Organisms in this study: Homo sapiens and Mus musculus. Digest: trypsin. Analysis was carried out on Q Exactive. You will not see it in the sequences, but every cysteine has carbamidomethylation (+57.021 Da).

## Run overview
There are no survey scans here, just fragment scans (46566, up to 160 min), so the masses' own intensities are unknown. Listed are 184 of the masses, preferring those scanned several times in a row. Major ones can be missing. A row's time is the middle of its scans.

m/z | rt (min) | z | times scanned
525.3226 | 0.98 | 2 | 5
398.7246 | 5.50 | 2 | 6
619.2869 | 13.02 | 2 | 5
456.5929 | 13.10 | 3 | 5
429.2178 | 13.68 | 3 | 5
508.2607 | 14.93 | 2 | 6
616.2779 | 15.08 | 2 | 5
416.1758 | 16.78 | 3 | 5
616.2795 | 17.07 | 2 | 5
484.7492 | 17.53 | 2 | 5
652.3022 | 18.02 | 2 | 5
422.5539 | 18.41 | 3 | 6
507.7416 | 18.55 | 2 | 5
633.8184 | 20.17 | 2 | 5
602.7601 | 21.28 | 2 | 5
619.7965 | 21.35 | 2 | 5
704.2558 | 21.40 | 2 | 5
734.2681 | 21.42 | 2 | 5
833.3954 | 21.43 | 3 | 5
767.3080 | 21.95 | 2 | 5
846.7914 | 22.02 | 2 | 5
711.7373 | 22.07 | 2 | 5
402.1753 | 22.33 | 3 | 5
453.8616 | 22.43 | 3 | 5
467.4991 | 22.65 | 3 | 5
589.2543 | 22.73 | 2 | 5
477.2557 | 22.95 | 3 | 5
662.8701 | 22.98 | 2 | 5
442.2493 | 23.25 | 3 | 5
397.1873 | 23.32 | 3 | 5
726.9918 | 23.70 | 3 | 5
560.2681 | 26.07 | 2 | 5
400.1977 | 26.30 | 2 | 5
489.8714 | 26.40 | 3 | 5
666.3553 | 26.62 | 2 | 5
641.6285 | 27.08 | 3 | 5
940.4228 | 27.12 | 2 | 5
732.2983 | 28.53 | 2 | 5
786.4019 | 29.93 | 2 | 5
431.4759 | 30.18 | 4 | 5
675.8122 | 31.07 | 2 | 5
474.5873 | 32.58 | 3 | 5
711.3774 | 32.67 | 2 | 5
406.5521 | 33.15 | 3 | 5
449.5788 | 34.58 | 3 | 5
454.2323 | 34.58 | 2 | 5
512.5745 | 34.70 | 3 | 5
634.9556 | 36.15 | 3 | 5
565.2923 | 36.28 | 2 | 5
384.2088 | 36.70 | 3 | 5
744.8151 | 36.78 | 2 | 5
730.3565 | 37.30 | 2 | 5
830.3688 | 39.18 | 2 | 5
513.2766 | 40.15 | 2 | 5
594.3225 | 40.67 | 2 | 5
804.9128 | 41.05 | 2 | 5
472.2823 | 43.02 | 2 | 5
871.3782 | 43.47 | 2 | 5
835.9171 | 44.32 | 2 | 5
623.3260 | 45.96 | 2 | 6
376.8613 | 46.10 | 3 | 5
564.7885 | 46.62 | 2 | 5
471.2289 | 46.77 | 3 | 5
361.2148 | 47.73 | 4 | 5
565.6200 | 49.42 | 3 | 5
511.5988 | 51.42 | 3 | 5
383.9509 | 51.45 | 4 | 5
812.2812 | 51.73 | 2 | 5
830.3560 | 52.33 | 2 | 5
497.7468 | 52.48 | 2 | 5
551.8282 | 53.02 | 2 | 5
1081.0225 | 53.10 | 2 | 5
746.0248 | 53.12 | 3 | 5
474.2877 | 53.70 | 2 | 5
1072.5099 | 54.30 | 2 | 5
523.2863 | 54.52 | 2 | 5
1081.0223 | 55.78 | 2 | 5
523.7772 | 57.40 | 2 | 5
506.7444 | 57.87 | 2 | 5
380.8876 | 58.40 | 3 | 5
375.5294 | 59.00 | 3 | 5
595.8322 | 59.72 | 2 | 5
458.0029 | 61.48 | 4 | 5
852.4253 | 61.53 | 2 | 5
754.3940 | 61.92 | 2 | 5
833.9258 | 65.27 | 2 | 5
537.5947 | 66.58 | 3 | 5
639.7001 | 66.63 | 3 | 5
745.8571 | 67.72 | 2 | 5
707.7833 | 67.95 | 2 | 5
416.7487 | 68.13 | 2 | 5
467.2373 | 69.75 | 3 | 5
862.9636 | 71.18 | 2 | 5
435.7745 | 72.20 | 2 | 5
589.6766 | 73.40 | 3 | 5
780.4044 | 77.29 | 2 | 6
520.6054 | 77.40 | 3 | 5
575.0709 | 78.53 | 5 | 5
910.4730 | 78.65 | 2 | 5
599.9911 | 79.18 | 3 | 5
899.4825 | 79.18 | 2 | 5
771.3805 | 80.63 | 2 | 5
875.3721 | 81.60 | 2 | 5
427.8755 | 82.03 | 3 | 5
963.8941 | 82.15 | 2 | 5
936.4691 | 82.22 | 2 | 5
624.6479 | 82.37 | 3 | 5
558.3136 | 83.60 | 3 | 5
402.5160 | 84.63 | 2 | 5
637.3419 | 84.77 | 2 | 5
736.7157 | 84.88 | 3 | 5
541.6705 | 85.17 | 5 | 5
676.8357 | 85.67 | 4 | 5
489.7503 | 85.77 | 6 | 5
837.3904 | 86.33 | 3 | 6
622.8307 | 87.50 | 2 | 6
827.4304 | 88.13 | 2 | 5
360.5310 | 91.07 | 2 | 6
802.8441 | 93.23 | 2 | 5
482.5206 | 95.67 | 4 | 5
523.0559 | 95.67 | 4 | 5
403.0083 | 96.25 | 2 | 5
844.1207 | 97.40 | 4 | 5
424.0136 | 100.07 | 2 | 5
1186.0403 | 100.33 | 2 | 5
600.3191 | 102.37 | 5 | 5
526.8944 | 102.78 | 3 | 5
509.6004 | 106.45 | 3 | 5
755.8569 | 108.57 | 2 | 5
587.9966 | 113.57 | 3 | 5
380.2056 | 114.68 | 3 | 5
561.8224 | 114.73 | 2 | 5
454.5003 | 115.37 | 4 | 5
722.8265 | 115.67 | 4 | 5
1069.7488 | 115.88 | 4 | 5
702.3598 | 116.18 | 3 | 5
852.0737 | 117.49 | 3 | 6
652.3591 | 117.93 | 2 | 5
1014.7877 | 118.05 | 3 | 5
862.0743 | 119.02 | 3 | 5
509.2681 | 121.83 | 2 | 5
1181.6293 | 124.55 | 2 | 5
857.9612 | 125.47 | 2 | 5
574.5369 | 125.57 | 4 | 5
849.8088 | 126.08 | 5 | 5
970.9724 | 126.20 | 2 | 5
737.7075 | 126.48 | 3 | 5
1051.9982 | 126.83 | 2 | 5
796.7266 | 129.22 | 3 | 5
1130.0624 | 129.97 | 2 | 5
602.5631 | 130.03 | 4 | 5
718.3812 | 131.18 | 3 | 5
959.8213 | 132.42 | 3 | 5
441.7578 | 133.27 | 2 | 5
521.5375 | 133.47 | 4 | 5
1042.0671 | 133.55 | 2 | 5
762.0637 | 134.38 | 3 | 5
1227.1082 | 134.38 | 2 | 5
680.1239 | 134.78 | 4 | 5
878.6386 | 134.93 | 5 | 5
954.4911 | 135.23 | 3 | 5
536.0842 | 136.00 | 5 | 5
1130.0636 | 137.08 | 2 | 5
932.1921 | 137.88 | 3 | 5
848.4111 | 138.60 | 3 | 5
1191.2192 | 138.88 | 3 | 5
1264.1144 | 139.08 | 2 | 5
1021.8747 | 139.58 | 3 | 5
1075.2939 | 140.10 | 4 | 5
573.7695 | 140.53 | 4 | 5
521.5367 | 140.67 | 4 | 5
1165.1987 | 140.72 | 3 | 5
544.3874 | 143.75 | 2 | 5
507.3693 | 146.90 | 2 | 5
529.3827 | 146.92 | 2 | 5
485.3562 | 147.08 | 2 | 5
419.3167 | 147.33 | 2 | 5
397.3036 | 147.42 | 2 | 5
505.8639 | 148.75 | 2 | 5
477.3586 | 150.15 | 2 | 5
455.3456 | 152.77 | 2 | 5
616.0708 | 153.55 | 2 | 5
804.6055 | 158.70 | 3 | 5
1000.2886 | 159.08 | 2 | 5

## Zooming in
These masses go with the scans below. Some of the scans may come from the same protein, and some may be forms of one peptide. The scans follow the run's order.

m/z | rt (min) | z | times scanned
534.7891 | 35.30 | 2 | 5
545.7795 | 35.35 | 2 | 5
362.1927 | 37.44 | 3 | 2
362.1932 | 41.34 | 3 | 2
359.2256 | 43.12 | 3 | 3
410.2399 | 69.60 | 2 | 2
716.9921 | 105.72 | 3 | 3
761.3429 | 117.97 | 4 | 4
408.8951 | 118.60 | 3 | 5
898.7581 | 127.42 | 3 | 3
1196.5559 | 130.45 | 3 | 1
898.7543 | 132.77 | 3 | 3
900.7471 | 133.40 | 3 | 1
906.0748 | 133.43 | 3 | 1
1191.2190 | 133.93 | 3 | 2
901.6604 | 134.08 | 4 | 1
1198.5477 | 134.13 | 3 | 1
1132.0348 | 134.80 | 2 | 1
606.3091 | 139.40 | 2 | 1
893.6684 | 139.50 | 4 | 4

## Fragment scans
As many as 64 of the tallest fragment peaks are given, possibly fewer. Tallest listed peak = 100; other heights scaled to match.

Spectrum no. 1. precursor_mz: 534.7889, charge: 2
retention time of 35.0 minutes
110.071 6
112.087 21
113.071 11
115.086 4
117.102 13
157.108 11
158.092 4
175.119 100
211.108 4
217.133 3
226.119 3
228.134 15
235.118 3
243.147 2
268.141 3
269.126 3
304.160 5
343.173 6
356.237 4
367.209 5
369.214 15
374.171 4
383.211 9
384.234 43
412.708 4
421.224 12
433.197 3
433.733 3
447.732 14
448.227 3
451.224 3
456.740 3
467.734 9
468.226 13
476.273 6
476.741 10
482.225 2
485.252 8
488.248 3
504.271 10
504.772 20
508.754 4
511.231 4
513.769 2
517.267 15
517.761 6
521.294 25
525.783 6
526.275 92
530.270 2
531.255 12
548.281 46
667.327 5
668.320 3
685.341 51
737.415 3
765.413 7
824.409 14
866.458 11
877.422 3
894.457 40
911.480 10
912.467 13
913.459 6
Fragment matches: 175.12 = y1, 304.16 = y2, 451.22 = y3, 548.28 = y4, 685.34 = y5, 343.17 = y5++, 421.22 = y6++, 485.25 = y7++, 228.13 = b2, 384.23 = b3, 521.29 = b4, 765.41 = b6, 383.21 = b6++, 894.46 = b7, 447.73 = b7++, 157.11 = y1-H2O, 158.09 = y1-NH3, 530.27 = y4-H2O, 531.26 = y4-NH3, 667.33 = y5-H2O, 668.32 = y5-NH3, 824.41 = y6-NH3, 412.71 = y6-NH3++, 476.74 = y7-NH3++, 211.11 = b2-NH3, 367.21 = b3-NH3, 504.27 = b4-NH3, 877.42 = b7-NH3, 356.24 = a3, 737.42 = a6, 866.46 = a7, 525.78 = precursor-H2O++, 526.28 = precursor-NH3++, 235.12 = internal HP, 374.17 = internal PFE, 511.23 = internal HPFE, 110.07 = immonium H, 112.09 = immonium R-NH3
Sequence: VQRHPFER
Assignment confidence: 0.99
Runners-up: none found
From: Clustered mitochondria protein homolog (Cluh, Q5SW19, Mus musculus)

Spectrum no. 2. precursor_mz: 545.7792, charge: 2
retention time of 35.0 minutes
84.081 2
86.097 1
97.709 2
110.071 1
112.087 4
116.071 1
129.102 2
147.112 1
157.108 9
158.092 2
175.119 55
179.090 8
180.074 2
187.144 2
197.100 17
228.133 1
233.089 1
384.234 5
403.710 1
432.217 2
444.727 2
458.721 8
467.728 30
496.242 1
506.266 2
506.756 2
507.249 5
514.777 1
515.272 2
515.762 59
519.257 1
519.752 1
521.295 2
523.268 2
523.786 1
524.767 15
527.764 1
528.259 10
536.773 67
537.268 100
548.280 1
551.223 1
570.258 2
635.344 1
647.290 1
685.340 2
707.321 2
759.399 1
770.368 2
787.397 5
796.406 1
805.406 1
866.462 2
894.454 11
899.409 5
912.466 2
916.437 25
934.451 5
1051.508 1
Against scan 1, the neutral mass is about 21.98 Da heavier. Shared peaks include that scan's b2, b3, b4 and y1. Shifted by that mass, divided by the ion's charge: that scan's b7 to 916.44, b7++ to 458.72, y4 to 570.26, y5 to 707.32, y6++ to 432.22.
Fragment matches: 175.12 = y1, 570.26 = y4, 707.32 = y5, 432.22 = y6++, 496.24 = y7++, 228.13 = b2, 384.23 = b3, 521.30 = b4, 916.44 = b7, 458.72 = b7++, 157.11 = y1-H2O, 158.09 = y1-NH3, 899.41 = b7-NH3, 536.77 = precursor-H2O++, 537.27 = precursor-NH3++, 110.07 = immonium H, 112.09 = immonium R-NH3
Sequence: VQRHPFER, carrying a sodium ion in place of a proton (+21.982 Da) at an undetermined site
Assignment confidence: 0.90
Runners-up: none found
From: Clustered mitochondria protein homolog (Cluh, Q5SW19, Mus musculus)

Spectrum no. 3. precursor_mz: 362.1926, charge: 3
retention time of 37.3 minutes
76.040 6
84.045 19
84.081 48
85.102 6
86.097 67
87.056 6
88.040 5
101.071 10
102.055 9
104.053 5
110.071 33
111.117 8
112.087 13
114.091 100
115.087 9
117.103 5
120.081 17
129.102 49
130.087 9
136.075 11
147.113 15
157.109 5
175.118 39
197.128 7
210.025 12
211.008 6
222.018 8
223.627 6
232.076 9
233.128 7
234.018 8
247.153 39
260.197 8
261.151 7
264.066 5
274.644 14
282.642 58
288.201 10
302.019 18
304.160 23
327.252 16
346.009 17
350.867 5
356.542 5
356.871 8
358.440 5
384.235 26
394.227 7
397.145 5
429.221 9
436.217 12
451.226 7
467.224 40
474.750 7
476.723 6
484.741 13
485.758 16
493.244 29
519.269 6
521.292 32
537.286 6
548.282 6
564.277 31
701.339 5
Relative to scan 1, this peptide measures about 15.99 Da heavier. Recurring here: scan 1's b3, b4, y1, y2 and y3. Moved by the same mass, divided by the ion's charge: that scan's y4 to 564.28, y5 to 701.34, y6++ to 429.22, y7++ to 493.24.
Fragment matches: 175.12 = y1, 304.16 = y2, 451.23 = y3, 564.28 = y4, 282.64 = y4++, 701.34 = y5, 429.22 = y6++, 493.24 = y7++, 384.24 = b3, 521.29 = b4, 261.15 = b4++, 157.11 = y1-H2O, 484.74 = y7-NH3++, 84.05 = immonium E-H2O, 101.07 = immonium Q, 102.06 = immonium E, 110.07 = immonium H, 112.09 = immonium R-NH3, 120.08 = immonium F
Sequence: VQRHP(+15.99)FER
Assignment confidence: 0.60
Runners-up: VQRH(+15.99)PFER (prob. 0.10)
From: Clustered mitochondria protein homolog (Cluh, Q5SW19, Mus musculus), if the peptide is right

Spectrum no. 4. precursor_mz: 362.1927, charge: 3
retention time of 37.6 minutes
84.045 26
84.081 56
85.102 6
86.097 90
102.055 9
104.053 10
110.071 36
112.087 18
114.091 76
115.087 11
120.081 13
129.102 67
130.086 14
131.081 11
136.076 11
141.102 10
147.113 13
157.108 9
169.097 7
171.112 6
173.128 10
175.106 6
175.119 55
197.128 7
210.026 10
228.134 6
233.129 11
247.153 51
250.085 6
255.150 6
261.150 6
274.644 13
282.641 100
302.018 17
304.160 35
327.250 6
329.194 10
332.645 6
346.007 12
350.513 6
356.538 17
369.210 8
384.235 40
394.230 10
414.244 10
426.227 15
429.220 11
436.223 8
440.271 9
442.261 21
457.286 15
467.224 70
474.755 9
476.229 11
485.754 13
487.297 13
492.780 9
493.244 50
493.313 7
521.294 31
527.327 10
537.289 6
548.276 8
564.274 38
Against scan 1, the neutral mass is about 15.99 Da heavier. Shared peaks include scan 1's b2, b3, b4, y1 and y2. Shifted by that mass, divided by the ion's charge: that scan's y4 to 564.27, y6++ to 429.22.
Fragment matches: 175.12 = y1, 304.16 = y2, 564.27 = y4, 282.64 = y4++, 429.22 = y6++, 228.13 = b2, 384.24 = b3, 521.29 = b4, 261.15 = b4++, 157.11 = y1-H2O, 84.05 = immonium E-H2O, 102.06 = immonium E, 110.07 = immonium H, 112.09 = immonium R-NH3, 120.08 = immonium F
Sequence: VQRHP(+15.99)FER
Assignment confidence: 0.50
Runners-up: none found
From: Clustered mitochondria protein homolog (Cluh, Q5SW19, Mus musculus), if the peptide is right

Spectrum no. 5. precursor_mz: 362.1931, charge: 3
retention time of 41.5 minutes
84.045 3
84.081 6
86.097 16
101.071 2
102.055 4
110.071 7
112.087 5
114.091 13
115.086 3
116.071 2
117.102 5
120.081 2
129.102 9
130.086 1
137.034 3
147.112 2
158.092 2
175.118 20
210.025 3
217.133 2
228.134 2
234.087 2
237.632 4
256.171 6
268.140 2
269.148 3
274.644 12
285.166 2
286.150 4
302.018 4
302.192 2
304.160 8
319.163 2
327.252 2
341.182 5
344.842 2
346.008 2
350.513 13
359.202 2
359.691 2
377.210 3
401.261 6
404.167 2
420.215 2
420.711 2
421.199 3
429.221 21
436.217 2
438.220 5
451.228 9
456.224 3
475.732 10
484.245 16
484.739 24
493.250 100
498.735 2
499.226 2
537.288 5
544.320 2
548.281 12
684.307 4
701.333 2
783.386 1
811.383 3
Relative to scan 1, this peptide measures about 15.99 Da heavier. The peaks in common include that scan's b2, y1, y2, y3 and y4. Moved by the same mass, divided by the ion's charge: that scan's b4 to 537.29, y5 to 701.33, y6++ to 429.22, y7++ to 493.25.
Fragment matches: 175.12 = y1, 304.16 = y2, 451.23 = y3, 548.28 = y4, 274.64 = y4++, 701.33 = y5, 429.22 = y6++, 493.25 = y7++, 228.13 = b2, 537.29 = b4, 269.15 = b4++, 158.09 = y1-NH3, 286.15 = y2-H2O, 684.31 = y5-NH3, 420.22 = y6-H2O++, 420.71 = y6-NH3++, 484.25 = y7-H2O++, 484.74 = y7-NH3++, 285.17 = internal QR, 438.22 = internal QRH(+15.99), 84.05 = immonium E-H2O, 101.07 = immonium Q, 102.06 = immonium E, 110.07 = immonium H, 112.09 = immonium R-NH3, 120.08 = immonium F
Sequence: VQRH(+15.99)PFER
Assignment confidence: 0.90
Runners-up: none found
From: Clustered mitochondria protein homolog (Cluh, Q5SW19, Mus musculus)

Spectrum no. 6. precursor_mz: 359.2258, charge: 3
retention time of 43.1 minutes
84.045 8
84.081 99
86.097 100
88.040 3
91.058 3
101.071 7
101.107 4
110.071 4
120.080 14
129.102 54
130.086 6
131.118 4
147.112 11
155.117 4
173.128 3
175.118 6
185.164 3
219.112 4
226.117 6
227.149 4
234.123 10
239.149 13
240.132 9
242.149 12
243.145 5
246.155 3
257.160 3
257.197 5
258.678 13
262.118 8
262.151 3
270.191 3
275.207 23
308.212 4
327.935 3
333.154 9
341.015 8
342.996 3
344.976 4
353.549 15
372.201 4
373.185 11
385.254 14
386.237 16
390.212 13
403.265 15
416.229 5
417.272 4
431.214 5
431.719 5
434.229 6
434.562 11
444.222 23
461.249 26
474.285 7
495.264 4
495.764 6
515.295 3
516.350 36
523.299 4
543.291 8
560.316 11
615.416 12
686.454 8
Fragment matches: 147.11 = y1, 275.21 = y2, 403.27 = y3, 516.35 = y4, 258.68 = y4++, 615.42 = y5, 308.21 = y5++, 686.45 = y6, 474.29 = y8++, 243.15 = b2, 390.21 = b3, 461.25 = b4, 560.32 = b5, 129.10 = y1-H2O, 130.09 = y1-NH3, 257.20 = y2-H2O, 385.25 = y3-H2O, 386.24 = y3-NH3, 226.12 = b2-NH3, 372.20 = b3-H2O, 373.19 = b3-NH3, 444.22 = b4-NH3, 543.29 = b5-NH3, 101.11 = a1, 353.55 = precursor-NH3+++, 219.11 = internal FA, 234.12 = internal NF-CO, 242.15 = internal LQ, 257.16 = internal QK, 262.12 = internal NF, 333.15 = internal NFA, 84.05 = immonium Q-NH3, 84.08 = immonium K-NH3, 86.10 = immonium L/I, 101.07 = immonium Q, 120.08 = immonium F
Sequence: KNFAVLQKK
Assignment confidence: 0.99
Runners-up: none found
From: Clustered mitochondria protein homolog (Cluh, Q5SW19, Mus musculus)

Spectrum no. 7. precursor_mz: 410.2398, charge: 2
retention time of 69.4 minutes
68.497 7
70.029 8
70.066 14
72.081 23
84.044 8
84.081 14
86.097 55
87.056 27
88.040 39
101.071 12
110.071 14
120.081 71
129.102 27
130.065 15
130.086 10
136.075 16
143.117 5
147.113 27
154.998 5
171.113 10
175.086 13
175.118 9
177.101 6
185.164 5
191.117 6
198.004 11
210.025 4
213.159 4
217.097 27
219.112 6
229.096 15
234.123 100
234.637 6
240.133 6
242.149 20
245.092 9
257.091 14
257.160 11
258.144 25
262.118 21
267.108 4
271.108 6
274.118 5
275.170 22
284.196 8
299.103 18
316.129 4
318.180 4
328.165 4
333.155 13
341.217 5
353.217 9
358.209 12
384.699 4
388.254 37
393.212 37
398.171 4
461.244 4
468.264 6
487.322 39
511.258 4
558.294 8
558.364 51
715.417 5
Fragment matches: 147.11 = y1, 275.17 = y2, 388.25 = y3, 487.32 = y4, 558.36 = y5, 353.22 = y6++, 262.12 = b2, 333.16 = b3, 129.10 = y1-H2O, 130.09 = y1-NH3, 257.16 = y2-H2O, 258.14 = y2-NH3, 245.09 = b2-NH3, 316.13 = b3-NH3, 87.06 = a1, 234.12 = a2, 143.12 = internal AV-CO, 171.11 = internal AV, 185.16 = internal VL-CO, 191.12 = internal FA-CO, 213.16 = internal VL, 219.11 = internal FA, 242.15 = internal LQ, 284.20 = internal AVL, 318.18 = internal FAV, 341.22 = internal VLQ, 72.08 = immonium V, 84.04 = immonium Q-NH3, 84.08 = immonium K-NH3, 86.10 = immonium L/I, 101.07 = immonium Q, 120.08 = immonium F
Sequence: NFAVLQK
Assignment confidence: 0.99
Runners-up: none found
From: Clustered mitochondria protein homolog (Cluh, Q5SW19, Mus musculus)

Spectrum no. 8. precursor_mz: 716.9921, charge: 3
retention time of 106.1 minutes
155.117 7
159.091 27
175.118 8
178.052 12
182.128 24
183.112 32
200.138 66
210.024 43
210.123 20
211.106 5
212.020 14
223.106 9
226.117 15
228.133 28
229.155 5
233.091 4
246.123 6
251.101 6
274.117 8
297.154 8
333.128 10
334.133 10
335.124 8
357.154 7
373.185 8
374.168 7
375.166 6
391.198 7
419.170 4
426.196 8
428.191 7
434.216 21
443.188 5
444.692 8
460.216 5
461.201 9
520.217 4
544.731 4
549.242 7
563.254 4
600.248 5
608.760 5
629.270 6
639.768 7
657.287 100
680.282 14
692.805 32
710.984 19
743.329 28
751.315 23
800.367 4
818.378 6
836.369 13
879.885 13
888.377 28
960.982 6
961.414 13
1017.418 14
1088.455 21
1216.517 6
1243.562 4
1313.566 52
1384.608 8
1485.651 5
Fragment matches: 175.12 = y1, 434.22 = y3, 549.24 = y4, 680.28 = y5, 751.32 = y6, 888.38 = y7, 444.69 = y7++, 1017.42 = y8, 1088.46 = y9, 544.73 = y9++, 1216.52 = y10, 608.76 = y10++, 1313.57 = y11, 657.29 = y11++, 1384.61 = y12, 692.81 = y12++, 1485.65 = y13, 743.33 = y13++, 836.37 = y14++, 879.89 = y15++, 961.41 = y16++, 228.13 = b2, 391.20 = b3, 600.25 = y10-NH3++, 210.12 = b2-H2O, 211.11 = b2-NH3, 373.19 = b3-H2O, 374.17 = b3-NH3, 460.22 = b4-H2O, 461.20 = b4-NH3, 818.38 = b7-H2O, 1243.56 = b11-H2O, 200.14 = a2, 710.98 = precursor-H2O+++, 223.11 = internal YS-CO, 226.12 = internal PQ, 233.09 = internal YS-H2O, 246.12 = internal SW-CO, 251.10 = internal YS, 274.12 = internal SW, 297.15 = internal APQ, 357.15 = internal SWT-H2O, 375.17 = internal SWT, 426.20 = internal PQAE, 563.25 = internal PQAEH, 159.09 = immonium W
Sequence: QVYSWTAPQAEHAMDCVR
Assignment confidence: 0.99
Runners-up: none found
From: Clustered mitochondria protein homolog (Cluh, Q5SW19, Mus musculus)

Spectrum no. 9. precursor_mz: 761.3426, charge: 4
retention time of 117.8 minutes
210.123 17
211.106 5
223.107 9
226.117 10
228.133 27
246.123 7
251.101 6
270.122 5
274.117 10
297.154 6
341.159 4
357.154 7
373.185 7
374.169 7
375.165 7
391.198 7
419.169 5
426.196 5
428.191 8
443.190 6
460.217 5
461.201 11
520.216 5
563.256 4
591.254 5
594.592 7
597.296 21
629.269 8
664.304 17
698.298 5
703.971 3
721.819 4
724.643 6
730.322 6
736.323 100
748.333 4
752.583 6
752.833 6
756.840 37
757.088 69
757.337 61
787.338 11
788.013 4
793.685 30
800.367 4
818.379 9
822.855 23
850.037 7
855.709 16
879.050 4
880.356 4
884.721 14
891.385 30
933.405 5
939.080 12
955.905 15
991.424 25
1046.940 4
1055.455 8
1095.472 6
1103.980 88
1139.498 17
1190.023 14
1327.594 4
Compared with scan 8, this peptide measures about 893.39 Da heavier. Recurring here: scan 8's b2 and b3. Moved by the same mass, divided by the ion's charge: scan 8's y3 to 1327.59 (y11 here), y7++ to 891.39 (y15++ here), y9++ to 991.42 (y17++ here), y10++ to 1055.46 (y18++ here), y11++ to 1103.98 (y19++ here).
Fragment matches: 597.30 = y5, 1327.59 = y11, 721.82 = y12++, 787.34 = y13++, 822.86 = y14++, 891.39 = y15++, 594.59 = y15+++, 955.91 = y16++, 991.42 = y17++, 1055.46 = y18++, 703.97 = y18+++, 1103.98 = y19++, 736.32 = y19+++, 1139.50 = y20++, 1190.02 = y21++, 793.69 = y21+++, 855.71 = y22+++, 884.72 = y23+++, 939.08 = y24+++, 228.13 = b2, 391.20 = b3, 664.30 = b5, 1046.94 = y18-NH3++, 1095.47 = y19-NH3++, 210.12 = b2-H2O, 211.11 = b2-NH3, 373.19 = b3-H2O, 374.17 = b3-NH3, 460.22 = b4-H2O, 461.20 = b4-NH3, 748.33 = b6-NH3, 818.38 = b7-H2O, 756.84 = precursor-H2O++++, 757.09 = precursor-NH3++++, 223.11 = internal YS-CO, 226.12 = internal PQ, 246.12 = internal SW-CO, 251.10 = internal YS, 274.12 = internal SW, 297.15 = internal APQ, 357.15 = internal SWT-H2O, 375.17 = internal SWT, 426.20 = internal PQAE, 563.26 = internal PQAEH, 757.34 = precursor-NH3++++ iso1
Sequence: QVYSWTAPQAEHAMDCVRAEDAYTSR
Assignment confidence: 0.99
Runners-up: none found
From: Clustered mitochondria protein homolog (Cluh, Q5SW19, Mus musculus)

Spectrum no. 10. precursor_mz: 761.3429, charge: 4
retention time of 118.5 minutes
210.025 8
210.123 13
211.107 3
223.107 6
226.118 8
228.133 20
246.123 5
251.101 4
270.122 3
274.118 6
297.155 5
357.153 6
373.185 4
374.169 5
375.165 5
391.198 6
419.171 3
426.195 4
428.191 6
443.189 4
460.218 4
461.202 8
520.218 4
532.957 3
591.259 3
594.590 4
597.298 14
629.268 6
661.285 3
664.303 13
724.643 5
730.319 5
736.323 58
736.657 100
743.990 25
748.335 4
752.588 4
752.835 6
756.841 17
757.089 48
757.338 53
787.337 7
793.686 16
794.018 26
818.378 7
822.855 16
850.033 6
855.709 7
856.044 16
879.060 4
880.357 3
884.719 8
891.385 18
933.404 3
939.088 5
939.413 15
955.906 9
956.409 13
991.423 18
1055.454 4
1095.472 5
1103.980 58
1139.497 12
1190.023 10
Same precursor as scan 9. Recurring here: that scan's y18++, y19++, y19+++, y20++, y21++, y21+++, y22+++ and y23+++.
Fragment matches: 597.30 = y5, 787.34 = y13++, 822.86 = y14++, 891.39 = y15++, 594.59 = y15+++, 955.91 = y16++, 991.42 = y17++, 661.29 = y17+++, 1055.45 = y18++, 1103.98 = y19++, 736.32 = y19+++, 1139.50 = y20++, 1190.02 = y21++, 793.69 = y21+++, 855.71 = y22+++, 884.72 = y23+++, 228.13 = b2, 391.20 = b3, 664.30 = b5, 1095.47 = y19-NH3++, 210.12 = b2-H2O, 211.11 = b2-NH3, 373.19 = b3-H2O, 374.17 = b3-NH3, 460.22 = b4-H2O, 461.20 = b4-NH3, 818.38 = b7-H2O, 756.84 = precursor-H2O++++, 757.09 = precursor-NH3++++, 223.11 = internal YS-CO, 226.12 = internal PQ, 246.12 = internal SW-CO, 251.10 = internal YS, 274.12 = internal SW, 297.16 = internal APQ, 357.15 = internal SWT-H2O, 375.17 = internal SWT, 426.20 = internal PQAE, 736.66 = y19+++ iso1, 757.34 = precursor-NH3++++ iso1, 794.02 = y21+++ iso1, 856.04 = y22+++ iso1, 956.41 = y16++ iso1
Sequence: QVYSWTAPQAEHAMDCVRAEDAYTSR
Assignment confidence: 0.99
Runners-up: none found
From: Clustered mitochondria protein homolog (Cluh, Q5SW19, Mus musculus)

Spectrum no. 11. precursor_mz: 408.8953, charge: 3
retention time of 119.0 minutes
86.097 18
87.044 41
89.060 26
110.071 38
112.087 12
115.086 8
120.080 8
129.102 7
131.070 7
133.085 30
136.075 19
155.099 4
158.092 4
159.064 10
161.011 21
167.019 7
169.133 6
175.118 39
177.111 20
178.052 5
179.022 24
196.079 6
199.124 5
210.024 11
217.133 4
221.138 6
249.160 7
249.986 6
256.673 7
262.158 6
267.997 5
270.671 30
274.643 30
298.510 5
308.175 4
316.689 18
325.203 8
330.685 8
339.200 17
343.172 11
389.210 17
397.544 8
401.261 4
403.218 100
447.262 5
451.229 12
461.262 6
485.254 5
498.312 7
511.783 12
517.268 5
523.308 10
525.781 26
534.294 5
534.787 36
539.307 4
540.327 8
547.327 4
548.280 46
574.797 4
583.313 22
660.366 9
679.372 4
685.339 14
Compared with scan 1, the neutral mass is about 156.10 Da heavier. Shared peaks include that scan's y1, y3, y4, y5, y5++ and y7++. Moved by the same mass, divided by the ion's charge: that scan's b6++ to 461.26 (b7++ here), b7++ to 525.78 (b8++ here).
Fragment matches: 175.12 = y1, 451.23 = y3, 548.28 = y4, 274.64 = y4++, 685.34 = y5, 343.17 = y5++, 485.25 = y7++, 534.79 = y8++, 270.67 = b4++, 339.20 = b5++, 461.26 = b7++, 525.78 = b8++, 158.09 = y1-NH3, 120.08 = b2-NH3++, 523.31 = b4-NH3, 262.16 = b4-NH3++, 660.37 = b5-NH3, 330.69 = b5-NH3++, 517.27 = b8-NH3++, 403.22 = precursor-NH3+++, 110.07 = immonium H, 112.09 = immonium R-NH3
Sequence: RVQRHPFER
Assignment confidence: 0.99
Runners-up: none found
From: Clustered mitochondria protein homolog (Cluh, Q5SW19, Mus musculus)

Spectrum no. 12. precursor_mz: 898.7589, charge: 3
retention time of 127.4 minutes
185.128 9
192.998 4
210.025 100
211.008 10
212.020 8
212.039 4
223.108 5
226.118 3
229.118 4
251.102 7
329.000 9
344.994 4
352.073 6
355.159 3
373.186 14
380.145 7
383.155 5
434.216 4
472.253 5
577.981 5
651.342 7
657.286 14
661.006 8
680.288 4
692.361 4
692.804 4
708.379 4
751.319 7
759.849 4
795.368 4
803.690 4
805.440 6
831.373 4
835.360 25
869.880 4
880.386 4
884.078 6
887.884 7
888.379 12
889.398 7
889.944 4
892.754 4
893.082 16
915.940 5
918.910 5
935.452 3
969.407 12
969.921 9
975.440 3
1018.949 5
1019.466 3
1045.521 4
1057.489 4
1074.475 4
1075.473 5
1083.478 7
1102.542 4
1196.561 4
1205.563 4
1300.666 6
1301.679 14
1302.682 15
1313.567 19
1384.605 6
Fragment matches: 434.22 = y3, 680.29 = y5, 751.32 = y6, 888.38 = y7, 1313.57 = y11, 657.29 = y11++, 1384.61 = y12, 692.80 = y12++, 887.88 = y15++, 969.41 = y16++, 1018.95 = y17++, 803.69 = y20+++, 185.13 = b2, 835.36 = y14-H2O++, 1074.48 = y18-NH3++, 892.75 = precursor-H2O+++, 893.08 = precursor-NH3+++, 373.19 = internal PFQ, 472.25 = internal PFQV
Sequence: IATPFQVYSW(+15.99)TAPQAEHAMDCVR
Assignment confidence: 0.40
Runners-up: none found
From: Clustered mitochondria protein homolog (Cluh, Q5SW19, Mus musculus), if the peptide is right

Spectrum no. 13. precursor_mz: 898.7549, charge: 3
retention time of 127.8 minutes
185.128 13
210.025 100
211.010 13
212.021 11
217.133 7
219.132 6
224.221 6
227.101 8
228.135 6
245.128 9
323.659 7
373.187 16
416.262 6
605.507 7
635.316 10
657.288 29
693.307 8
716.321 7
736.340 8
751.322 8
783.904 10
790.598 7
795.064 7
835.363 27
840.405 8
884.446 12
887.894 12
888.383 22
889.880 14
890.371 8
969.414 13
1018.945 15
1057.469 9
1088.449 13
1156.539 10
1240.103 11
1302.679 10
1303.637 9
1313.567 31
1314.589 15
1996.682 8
Fragment matches: 751.32 = y6, 888.38 = y7, 1088.45 = y9, 1313.57 = y11, 657.29 = y11++, 887.89 = y15++, 969.41 = y16++, 1018.95 = y17++, 185.13 = b2, 835.36 = y14-H2O++, 373.19 = internal PFQ, 635.32 = internal PFQVY
Sequence: IATPFQVYSW(+15.99)TAPQAEHAMDCVR
Assignment confidence: 0.35
Runners-up: none found
From: Clustered mitochondria protein homolog (Cluh, Q5SW19, Mus musculus), if the peptide is right

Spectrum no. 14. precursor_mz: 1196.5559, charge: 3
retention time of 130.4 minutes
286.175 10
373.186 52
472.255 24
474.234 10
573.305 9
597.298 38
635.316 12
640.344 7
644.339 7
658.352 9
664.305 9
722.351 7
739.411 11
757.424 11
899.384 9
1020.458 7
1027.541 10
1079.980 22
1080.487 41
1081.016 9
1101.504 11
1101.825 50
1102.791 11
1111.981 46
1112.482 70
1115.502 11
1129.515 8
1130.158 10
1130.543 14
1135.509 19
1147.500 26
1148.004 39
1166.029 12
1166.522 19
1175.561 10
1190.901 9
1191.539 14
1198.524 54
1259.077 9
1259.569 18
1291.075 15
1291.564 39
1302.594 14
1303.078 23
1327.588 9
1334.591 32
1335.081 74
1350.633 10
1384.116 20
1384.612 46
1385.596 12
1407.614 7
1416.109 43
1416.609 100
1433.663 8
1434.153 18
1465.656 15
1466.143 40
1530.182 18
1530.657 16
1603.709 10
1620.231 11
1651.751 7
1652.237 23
Fragment matches: 597.30 = y5, 664.31 = y11++, 899.38 = y15++, 1111.98 = y19++, 1147.50 = y20++, 1291.08 = y22++, 1334.59 = y23++, 1416.11 = y24++, 1465.66 = y25++, 1651.75 = y28++, 286.18 = b3, 658.35 = b6, 757.42 = b7, 1079.98 = y19-CH4SO++, 1115.50 = y20-CH4SO++, 1384.12 = y24-CH4SO++, 640.34 = b6-H2O, 739.41 = b7-H2O, 373.19 = internal PFQ, 472.26 = internal PFQV, 474.23 = internal TPFQ, 635.32 = internal PFQVY, 722.35 = internal PFQVYS, 1080.49 = y19-CH4SO++ iso1, 1112.48 = y19++ iso1, 1148.00 = y20++ iso1, 1335.08 = y23++ iso1, 1384.61 = y24-CH4SO++ iso1, 1416.61 = y24++ iso1
Sequence: IATPFQVYSWTAPQAEHAM(+15.99)DCVRAEDAYTSR
Assignment confidence: 0.90
Runners-up: none found
From: Clustered mitochondria protein homolog (Cluh, Q5SW19, Mus musculus)

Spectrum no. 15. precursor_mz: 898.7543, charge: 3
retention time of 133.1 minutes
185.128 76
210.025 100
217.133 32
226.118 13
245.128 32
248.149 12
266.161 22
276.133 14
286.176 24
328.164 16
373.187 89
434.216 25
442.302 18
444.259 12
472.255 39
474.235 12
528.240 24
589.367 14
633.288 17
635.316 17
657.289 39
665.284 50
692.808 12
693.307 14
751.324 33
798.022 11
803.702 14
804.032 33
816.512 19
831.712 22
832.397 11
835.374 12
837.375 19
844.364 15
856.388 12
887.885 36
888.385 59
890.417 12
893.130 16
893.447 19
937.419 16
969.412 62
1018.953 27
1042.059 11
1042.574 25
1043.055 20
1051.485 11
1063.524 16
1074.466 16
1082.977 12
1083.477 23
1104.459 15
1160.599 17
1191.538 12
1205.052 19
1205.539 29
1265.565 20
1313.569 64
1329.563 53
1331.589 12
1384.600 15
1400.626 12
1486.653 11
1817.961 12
Compared with scan 14, this peptide measures about 893.40 Da lighter. Recurring here: that scan's b3. Moved by the same mass, divided by the ion's charge: scan 14's y22++ to 844.36 (y14++ here), y23++ to 887.89 (y15++ here), y24++ to 969.41 (y16++ here), y25++ to 1018.95 (y17++ here), y28++ to 1205.05 (y20++ here).
Fragment matches: 434.22 = y3, 751.32 = y6, 888.39 = y7, 1313.57 = y11, 657.29 = y11++, 1384.60 = y12, 692.81 = y12++, 844.36 = y14++, 887.89 = y15++, 969.41 = y16++, 1018.95 = y17++, 1082.98 = y18++, 1205.05 = y20++, 837.38 = y21+++, 185.13 = b2, 286.18 = b3, 835.37 = y14-H2O++, 1074.47 = y18-NH3++, 373.19 = internal PFQ, 472.26 = internal PFQV, 474.24 = internal TPFQ, 635.32 = internal PFQVY, 693.31 = y12++ iso1, 1083.48 = y18++ iso1
Sequence: IATPFQVYSW(+15.99)TAPQAEHAMDCVR
Assignment confidence: 0.95
Runners-up: none found
From: Clustered mitochondria protein homolog (Cluh, Q5SW19, Mus musculus)

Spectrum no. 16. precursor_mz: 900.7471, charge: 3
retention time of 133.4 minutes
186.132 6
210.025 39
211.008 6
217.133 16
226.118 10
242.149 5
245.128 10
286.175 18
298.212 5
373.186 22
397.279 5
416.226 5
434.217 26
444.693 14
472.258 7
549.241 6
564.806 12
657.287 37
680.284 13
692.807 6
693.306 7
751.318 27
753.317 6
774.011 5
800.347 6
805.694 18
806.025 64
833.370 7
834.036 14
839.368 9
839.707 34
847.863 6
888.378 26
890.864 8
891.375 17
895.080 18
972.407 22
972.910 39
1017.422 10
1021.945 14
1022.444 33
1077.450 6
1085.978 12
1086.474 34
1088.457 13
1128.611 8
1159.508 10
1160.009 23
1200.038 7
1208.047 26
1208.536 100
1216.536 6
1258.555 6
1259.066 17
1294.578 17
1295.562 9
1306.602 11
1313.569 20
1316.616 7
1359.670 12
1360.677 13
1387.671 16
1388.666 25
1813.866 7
Fragment matches: nothing assigned
Sequence: no peptide assigned

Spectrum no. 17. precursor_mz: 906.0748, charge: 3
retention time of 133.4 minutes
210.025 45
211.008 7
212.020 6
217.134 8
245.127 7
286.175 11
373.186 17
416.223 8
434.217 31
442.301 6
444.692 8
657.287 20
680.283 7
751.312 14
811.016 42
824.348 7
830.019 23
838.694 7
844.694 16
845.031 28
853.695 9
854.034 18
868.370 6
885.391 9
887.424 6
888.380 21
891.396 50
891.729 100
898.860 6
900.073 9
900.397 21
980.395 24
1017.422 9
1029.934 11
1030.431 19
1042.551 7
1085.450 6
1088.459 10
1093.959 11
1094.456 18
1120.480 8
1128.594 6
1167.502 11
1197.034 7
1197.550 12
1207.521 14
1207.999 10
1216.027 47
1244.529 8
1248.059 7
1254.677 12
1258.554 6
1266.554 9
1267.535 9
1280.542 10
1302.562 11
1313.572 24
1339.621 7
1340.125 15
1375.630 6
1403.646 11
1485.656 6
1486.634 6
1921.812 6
Fragment matches: nothing assigned
Sequence: no reliable match

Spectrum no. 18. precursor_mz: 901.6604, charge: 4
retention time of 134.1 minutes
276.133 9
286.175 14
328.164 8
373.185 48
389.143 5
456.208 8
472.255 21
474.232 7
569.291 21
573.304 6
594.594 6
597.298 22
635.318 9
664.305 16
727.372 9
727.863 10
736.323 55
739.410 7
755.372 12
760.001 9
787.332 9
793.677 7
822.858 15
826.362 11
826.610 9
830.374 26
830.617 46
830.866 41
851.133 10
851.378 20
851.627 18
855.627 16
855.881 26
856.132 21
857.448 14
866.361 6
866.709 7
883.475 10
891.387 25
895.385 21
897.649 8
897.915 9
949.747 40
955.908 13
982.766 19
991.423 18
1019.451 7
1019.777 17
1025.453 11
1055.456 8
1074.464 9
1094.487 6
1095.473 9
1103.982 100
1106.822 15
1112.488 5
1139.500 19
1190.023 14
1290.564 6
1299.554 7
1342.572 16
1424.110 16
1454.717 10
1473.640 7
Compared with scan 14, the neutral mass is about 15.97 Da heavier. The peaks in common include that scan's b3, y5 and y11++. Shifted by that mass, divided by the ion's charge: scan 14's y23++ to 1342.57, y24++ to 1424.11, y25++ to 1473.64.
Fragment matches: 597.30 = y5, 664.31 = y11++, 787.33 = y13++, 822.86 = y14++, 891.39 = y15++, 594.59 = y15+++, 955.91 = y16++, 991.42 = y17++, 1055.46 = y18++, 1103.98 = y19++, 736.32 = y19+++, 1139.50 = y20++, 760.00 = y20+++, 1190.02 = y21++, 793.68 = y21+++, 1342.57 = y23++, 895.39 = y23+++, 1424.11 = y24++, 949.75 = y24+++, 1473.64 = y25++, 982.77 = y25+++, 1025.45 = y26+++, 1074.46 = y27+++, 1106.82 = y28+++, 830.37 = y28++++, 855.63 = y29++++, 286.18 = b3, 1095.47 = y19-NH3++, 739.41 = b7-H2O, 276.13 = internal FQ, 373.19 = internal PFQ, 472.26 = internal PFQV, 474.23 = internal TPFQ, 635.32 = internal PFQVY, 830.62 = y28++++ iso1, 830.87 = y28++++ iso2, 855.88 = y29++++ iso1, 856.13 = y29++++ iso2
Sequence: IATPFQVYSW(+31.99)TAPQAEHAMDCVRAEDAYTSR
Assignment confidence: 0.85
Runners-up: none found
From: Clustered mitochondria protein homolog (Cluh, Q5SW19, Mus musculus)

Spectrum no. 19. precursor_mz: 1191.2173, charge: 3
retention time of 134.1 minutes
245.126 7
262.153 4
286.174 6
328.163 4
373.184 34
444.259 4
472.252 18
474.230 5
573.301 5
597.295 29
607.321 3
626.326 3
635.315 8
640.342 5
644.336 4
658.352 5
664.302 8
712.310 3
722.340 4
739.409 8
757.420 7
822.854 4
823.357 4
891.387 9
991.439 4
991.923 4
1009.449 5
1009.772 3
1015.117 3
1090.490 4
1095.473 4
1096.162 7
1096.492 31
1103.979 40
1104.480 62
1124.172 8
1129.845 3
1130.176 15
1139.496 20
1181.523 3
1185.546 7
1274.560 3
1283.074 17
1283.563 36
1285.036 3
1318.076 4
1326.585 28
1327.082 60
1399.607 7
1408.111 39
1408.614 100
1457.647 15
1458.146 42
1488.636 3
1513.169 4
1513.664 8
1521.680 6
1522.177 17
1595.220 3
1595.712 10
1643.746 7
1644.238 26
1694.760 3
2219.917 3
Relative to scan 14, the neutral mass is about 16.02 Da lighter. Recurring here: scan 14's b3, b6, b7, y5 and y11++. Shifted by that mass, divided by the ion's charge: scan 14's y15++ to 891.39, y19++ to 1103.98, y20++ to 1139.50, y22++ to 1283.07, y23++ to 1326.59.
Fragment matches: 262.15 = y2, 597.30 = y5, 664.30 = y11++, 822.85 = y14++, 891.39 = y15++, 991.44 = y17++, 1103.98 = y19++, 1139.50 = y20++, 1283.07 = y22++, 1326.59 = y23++, 1408.11 = y24++, 1457.65 = y25++, 1521.68 = y26++, 1595.22 = y27++, 1643.75 = y28++, 1096.16 = y28+++, 1129.85 = y29+++, 286.17 = b3, 658.35 = b6, 757.42 = b7, 245.13 = y2-NH3, 823.36 = y7-H2O, 1095.47 = y19-NH3++, 1181.52 = y21-NH3++, 1274.56 = y22-NH3++, 1318.08 = y23-NH3++, 1399.61 = y24-NH3++, 1513.17 = y26-NH3++, 640.34 = b6-H2O, 739.41 = b7-H2O, 1185.55 = precursor-NH3+++, 373.18 = internal PFQ, 472.25 = internal PFQV, 474.23 = internal TPFQ, 635.32 = internal PFQVY, 1104.48 = y19++ iso1, 1327.08 = y23++ iso1, 1408.61 = y24++ iso1, 1458.15 = y25++ iso1, 1513.66 = y26-NH3++ iso1, 1522.18 = y26++ iso1, 1595.71 = y27++ iso1, 1644.24 = y28++ iso1
Sequence: IATPFQVYSWTAPQAEHAMDCVRAEDAYTSR
Assignment confidence: 0.99
Runners-up: none found
From: Clustered mitochondria protein homolog (Cluh, Q5SW19, Mus musculus)

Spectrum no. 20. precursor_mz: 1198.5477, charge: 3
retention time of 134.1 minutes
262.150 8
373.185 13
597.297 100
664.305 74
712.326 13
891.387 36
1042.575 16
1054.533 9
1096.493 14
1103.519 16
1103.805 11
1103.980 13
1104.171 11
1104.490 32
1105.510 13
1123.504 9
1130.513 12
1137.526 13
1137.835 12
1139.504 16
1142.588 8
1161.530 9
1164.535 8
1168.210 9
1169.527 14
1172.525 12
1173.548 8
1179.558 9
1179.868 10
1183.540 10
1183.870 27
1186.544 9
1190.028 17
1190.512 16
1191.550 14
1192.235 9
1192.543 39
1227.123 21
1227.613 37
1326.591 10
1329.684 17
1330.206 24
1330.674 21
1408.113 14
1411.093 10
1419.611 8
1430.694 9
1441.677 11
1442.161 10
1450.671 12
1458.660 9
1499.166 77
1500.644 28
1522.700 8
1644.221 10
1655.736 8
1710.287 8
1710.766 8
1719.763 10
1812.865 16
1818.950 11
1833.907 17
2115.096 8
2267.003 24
Fragment matches: nothing assigned
Sequence: unknown

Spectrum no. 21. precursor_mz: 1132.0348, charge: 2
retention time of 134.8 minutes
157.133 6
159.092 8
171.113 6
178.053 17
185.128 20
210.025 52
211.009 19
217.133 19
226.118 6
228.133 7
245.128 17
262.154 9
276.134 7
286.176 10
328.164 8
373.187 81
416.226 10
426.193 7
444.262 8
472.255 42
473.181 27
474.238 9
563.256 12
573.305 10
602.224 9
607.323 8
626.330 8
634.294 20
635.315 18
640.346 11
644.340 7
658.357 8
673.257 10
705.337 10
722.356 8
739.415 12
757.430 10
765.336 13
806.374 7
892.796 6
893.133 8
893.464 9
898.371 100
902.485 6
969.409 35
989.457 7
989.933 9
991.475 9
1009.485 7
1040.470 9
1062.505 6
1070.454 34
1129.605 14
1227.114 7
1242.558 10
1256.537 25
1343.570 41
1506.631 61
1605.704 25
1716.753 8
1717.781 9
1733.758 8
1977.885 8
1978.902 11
Against scan 19, this peptide measures about 1308.58 Da lighter. Recurring here: scan 19's b3, b6 and b7.
Fragment matches: 473.18 = y4, 602.22 = y5, 673.26 = y6, 898.37 = y8, 969.41 = y9, 1070.45 = y10, 1256.54 = y11, 1343.57 = y12, 1506.63 = y13, 1605.70 = y14, 1733.76 = y15, 1977.89 = y17, 185.13 = b2, 286.18 = b3, 658.36 = b6, 757.43 = b7, 640.35 = b6-H2O, 739.42 = b7-H2O, 902.49 = b8-H2O, 991.48 = b18-NH3++, 157.13 = a2, 217.13 = internal PF-CO, 226.12 = internal PQ, 228.13 = internal QV, 245.13 = internal PF, 276.13 = internal FQ, 373.19 = internal PFQ, 472.26 = internal PFQV, 474.24 = internal TPFQ, 563.26 = internal PQAEH, 634.29 = internal PQAEHA, 635.32 = internal PFQVY, 722.36 = internal PFQVYS, 159.09 = immonium W, 1978.90 = y17 iso1
Sequence: IATPFQVYSWTAPQAEHAMD
Assignment confidence: 0.99
Runners-up: none found
From: Clustered mitochondria protein homolog (Cluh, Q5SW19, Mus musculus)

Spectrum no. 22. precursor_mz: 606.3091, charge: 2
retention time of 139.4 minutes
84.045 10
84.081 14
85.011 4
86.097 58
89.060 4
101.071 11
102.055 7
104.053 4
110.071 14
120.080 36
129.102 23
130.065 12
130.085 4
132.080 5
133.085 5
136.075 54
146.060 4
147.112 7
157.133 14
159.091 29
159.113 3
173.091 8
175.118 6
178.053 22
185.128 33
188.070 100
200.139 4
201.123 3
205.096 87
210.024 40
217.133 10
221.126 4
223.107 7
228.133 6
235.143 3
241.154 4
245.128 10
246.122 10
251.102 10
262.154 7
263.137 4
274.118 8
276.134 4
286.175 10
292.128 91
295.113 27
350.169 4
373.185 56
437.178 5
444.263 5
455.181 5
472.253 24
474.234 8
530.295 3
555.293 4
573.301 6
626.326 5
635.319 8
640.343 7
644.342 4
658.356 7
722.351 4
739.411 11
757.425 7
Against scan 21, the neutral mass is about 1051.45 Da lighter. Recurring here: that scan's b2, b3, b6 and b7.
Fragment matches: 205.10 = y1, 292.13 = y2, 185.13 = b2, 286.18 = b3, 530.30 = b5, 658.36 = b6, 757.43 = b7, 274.12 = y2-H2O, 437.18 = y3-H2O, 640.34 = b6-H2O, 739.41 = b7-H2O, 157.13 = a2, 173.09 = internal AT, 200.14 = internal QV-CO, 217.13 = internal PF-CO, 223.11 = internal YS-CO, 228.13 = internal QV, 235.14 = internal VY-CO, 245.13 = internal PF, 251.10 = internal YS, 263.14 = internal VY, 276.13 = internal FQ, 350.17 = internal VYS, 373.19 = internal PFQ, 472.25 = internal PFQV, 474.23 = internal TPFQ, 635.32 = internal PFQVY, 722.35 = internal PFQVYS, 84.05 = immonium Q-NH3, 86.10 = immonium L/I, 101.07 = immonium Q, 120.08 = immonium F, 136.08 = immonium Y, 159.09 = immonium W
Sequence: IATPFQVYSW
Assignment confidence: 0.99
Runners-up: none found
From: Clustered mitochondria protein homolog (Cluh, Q5SW19, Mus musculus)

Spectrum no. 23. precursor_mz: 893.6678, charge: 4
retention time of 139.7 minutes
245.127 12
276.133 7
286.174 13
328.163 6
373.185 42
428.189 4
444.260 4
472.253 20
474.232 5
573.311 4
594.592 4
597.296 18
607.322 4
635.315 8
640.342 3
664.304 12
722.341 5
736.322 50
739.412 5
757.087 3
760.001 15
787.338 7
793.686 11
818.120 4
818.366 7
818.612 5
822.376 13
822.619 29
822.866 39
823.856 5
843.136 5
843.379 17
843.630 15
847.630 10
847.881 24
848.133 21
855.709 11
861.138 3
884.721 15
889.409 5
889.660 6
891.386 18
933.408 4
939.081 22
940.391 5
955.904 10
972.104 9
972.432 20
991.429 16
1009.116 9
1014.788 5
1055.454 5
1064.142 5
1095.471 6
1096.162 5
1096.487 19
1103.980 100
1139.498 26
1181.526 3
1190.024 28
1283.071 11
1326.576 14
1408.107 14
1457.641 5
Same neutral mass as scan 19, in a different charge state, but 6 min later. Recurring here: scan 19's y17++, y19++, y20++, y22++, y23++, y24++, y25++ and y28+++.
Fragment matches: 597.30 = y5, 664.30 = y11++, 787.34 = y13++, 891.39 = y15++, 594.59 = y15+++, 955.90 = y16++, 991.43 = y17++, 1055.45 = y18++, 1103.98 = y19++, 736.32 = y19+++, 1139.50 = y20++, 760.00 = y20+++, 1190.02 = y21++, 793.69 = y21+++, 1283.07 = y22++, 855.71 = y22+++, 1326.58 = y23++, 884.72 = y23+++, 1408.11 = y24++, 939.08 = y24+++, 1457.64 = y25++, 972.10 = y25+++, 1014.79 = y26+++, 1096.16 = y28+++, 847.63 = y29++++, 286.17 = b3, 245.13 = y2-NH3, 1095.47 = y19-NH3++, 640.34 = b6-H2O, 739.41 = b7-H2O, 889.41 = precursor-NH3++++, 276.13 = internal FQ, 373.19 = internal PFQ, 472.25 = internal PFQV, 474.23 = internal TPFQ, 635.32 = internal PFQVY, 847.88 = y29++++ iso1, 848.13 = y29++++ iso2, 889.66 = precursor-NH3++++ iso1, 972.43 = y25+++ iso1, 1096.49 = y28+++ iso1
Sequence: IATPFQVYSWTAPQAEHAMDCVRAEDAYTSR
Assignment confidence: 0.99
Runners-up: none found
From: Clustered mitochondria protein homolog (Cluh, Q5SW19, Mus musculus)

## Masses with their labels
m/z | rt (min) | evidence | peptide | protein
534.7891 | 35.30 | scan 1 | VQRHPFER | Cluh
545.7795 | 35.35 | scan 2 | VQRHPFER, carrying a sodium ion in place of a proton (+21.982 Da) at an undetermined site | Cluh
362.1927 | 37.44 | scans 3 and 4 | VQRHP(+15.99)FER (uncertain) | Cluh, if the peptide is right
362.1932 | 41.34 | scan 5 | VQRH(+15.99)PFER | Cluh
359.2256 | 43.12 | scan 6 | KNFAVLQKK | Cluh
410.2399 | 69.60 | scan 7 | NFAVLQK | Cluh
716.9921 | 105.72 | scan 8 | QVYSWTAPQAEHAMDCVR | Cluh
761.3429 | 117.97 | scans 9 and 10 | QVYSWTAPQAEHAMDCVRAEDAYTSR | Cluh
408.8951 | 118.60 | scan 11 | RVQRHPFER | Cluh
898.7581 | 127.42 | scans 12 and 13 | IATPFQVYSW(+15.99)TAPQAEHAMDCVR (only a guess) | Cluh, if the peptide is right
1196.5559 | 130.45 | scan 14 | IATPFQVYSWTAPQAEHAM(+15.99)DCVRAEDAYTSR | Cluh
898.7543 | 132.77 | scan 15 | IATPFQVYSW(+15.99)TAPQAEHAMDCVR | Cluh
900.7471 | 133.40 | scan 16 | unlabelled | -
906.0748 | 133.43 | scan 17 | unlabelled | -
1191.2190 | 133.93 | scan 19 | IATPFQVYSWTAPQAEHAMDCVRAEDAYTSR | Cluh
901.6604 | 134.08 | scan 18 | IATPFQVYSW(+31.99)TAPQAEHAMDCVRAEDAYTSR | Cluh
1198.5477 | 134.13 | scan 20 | unlabelled | -
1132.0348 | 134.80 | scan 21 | IATPFQVYSWTAPQAEHAMD | Cluh
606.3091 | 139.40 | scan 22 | IATPFQVYSW | Cluh
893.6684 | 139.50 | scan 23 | IATPFQVYSWTAPQAEHAMDCVRAEDAYTSR | Cluh

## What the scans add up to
- Scans 1, 2, 5, 6, 7, 8, 9, 10, 11, 14, 15, 18, 19, 21, 22 and 23: 10 peptides of Clustered mitochondria protein homolog (Cluh, Q5SW19, Mus musculus). These scans cover residues 295-343 of its 1315 residues. Scans 3, 4, 12 and 13 may belong here too.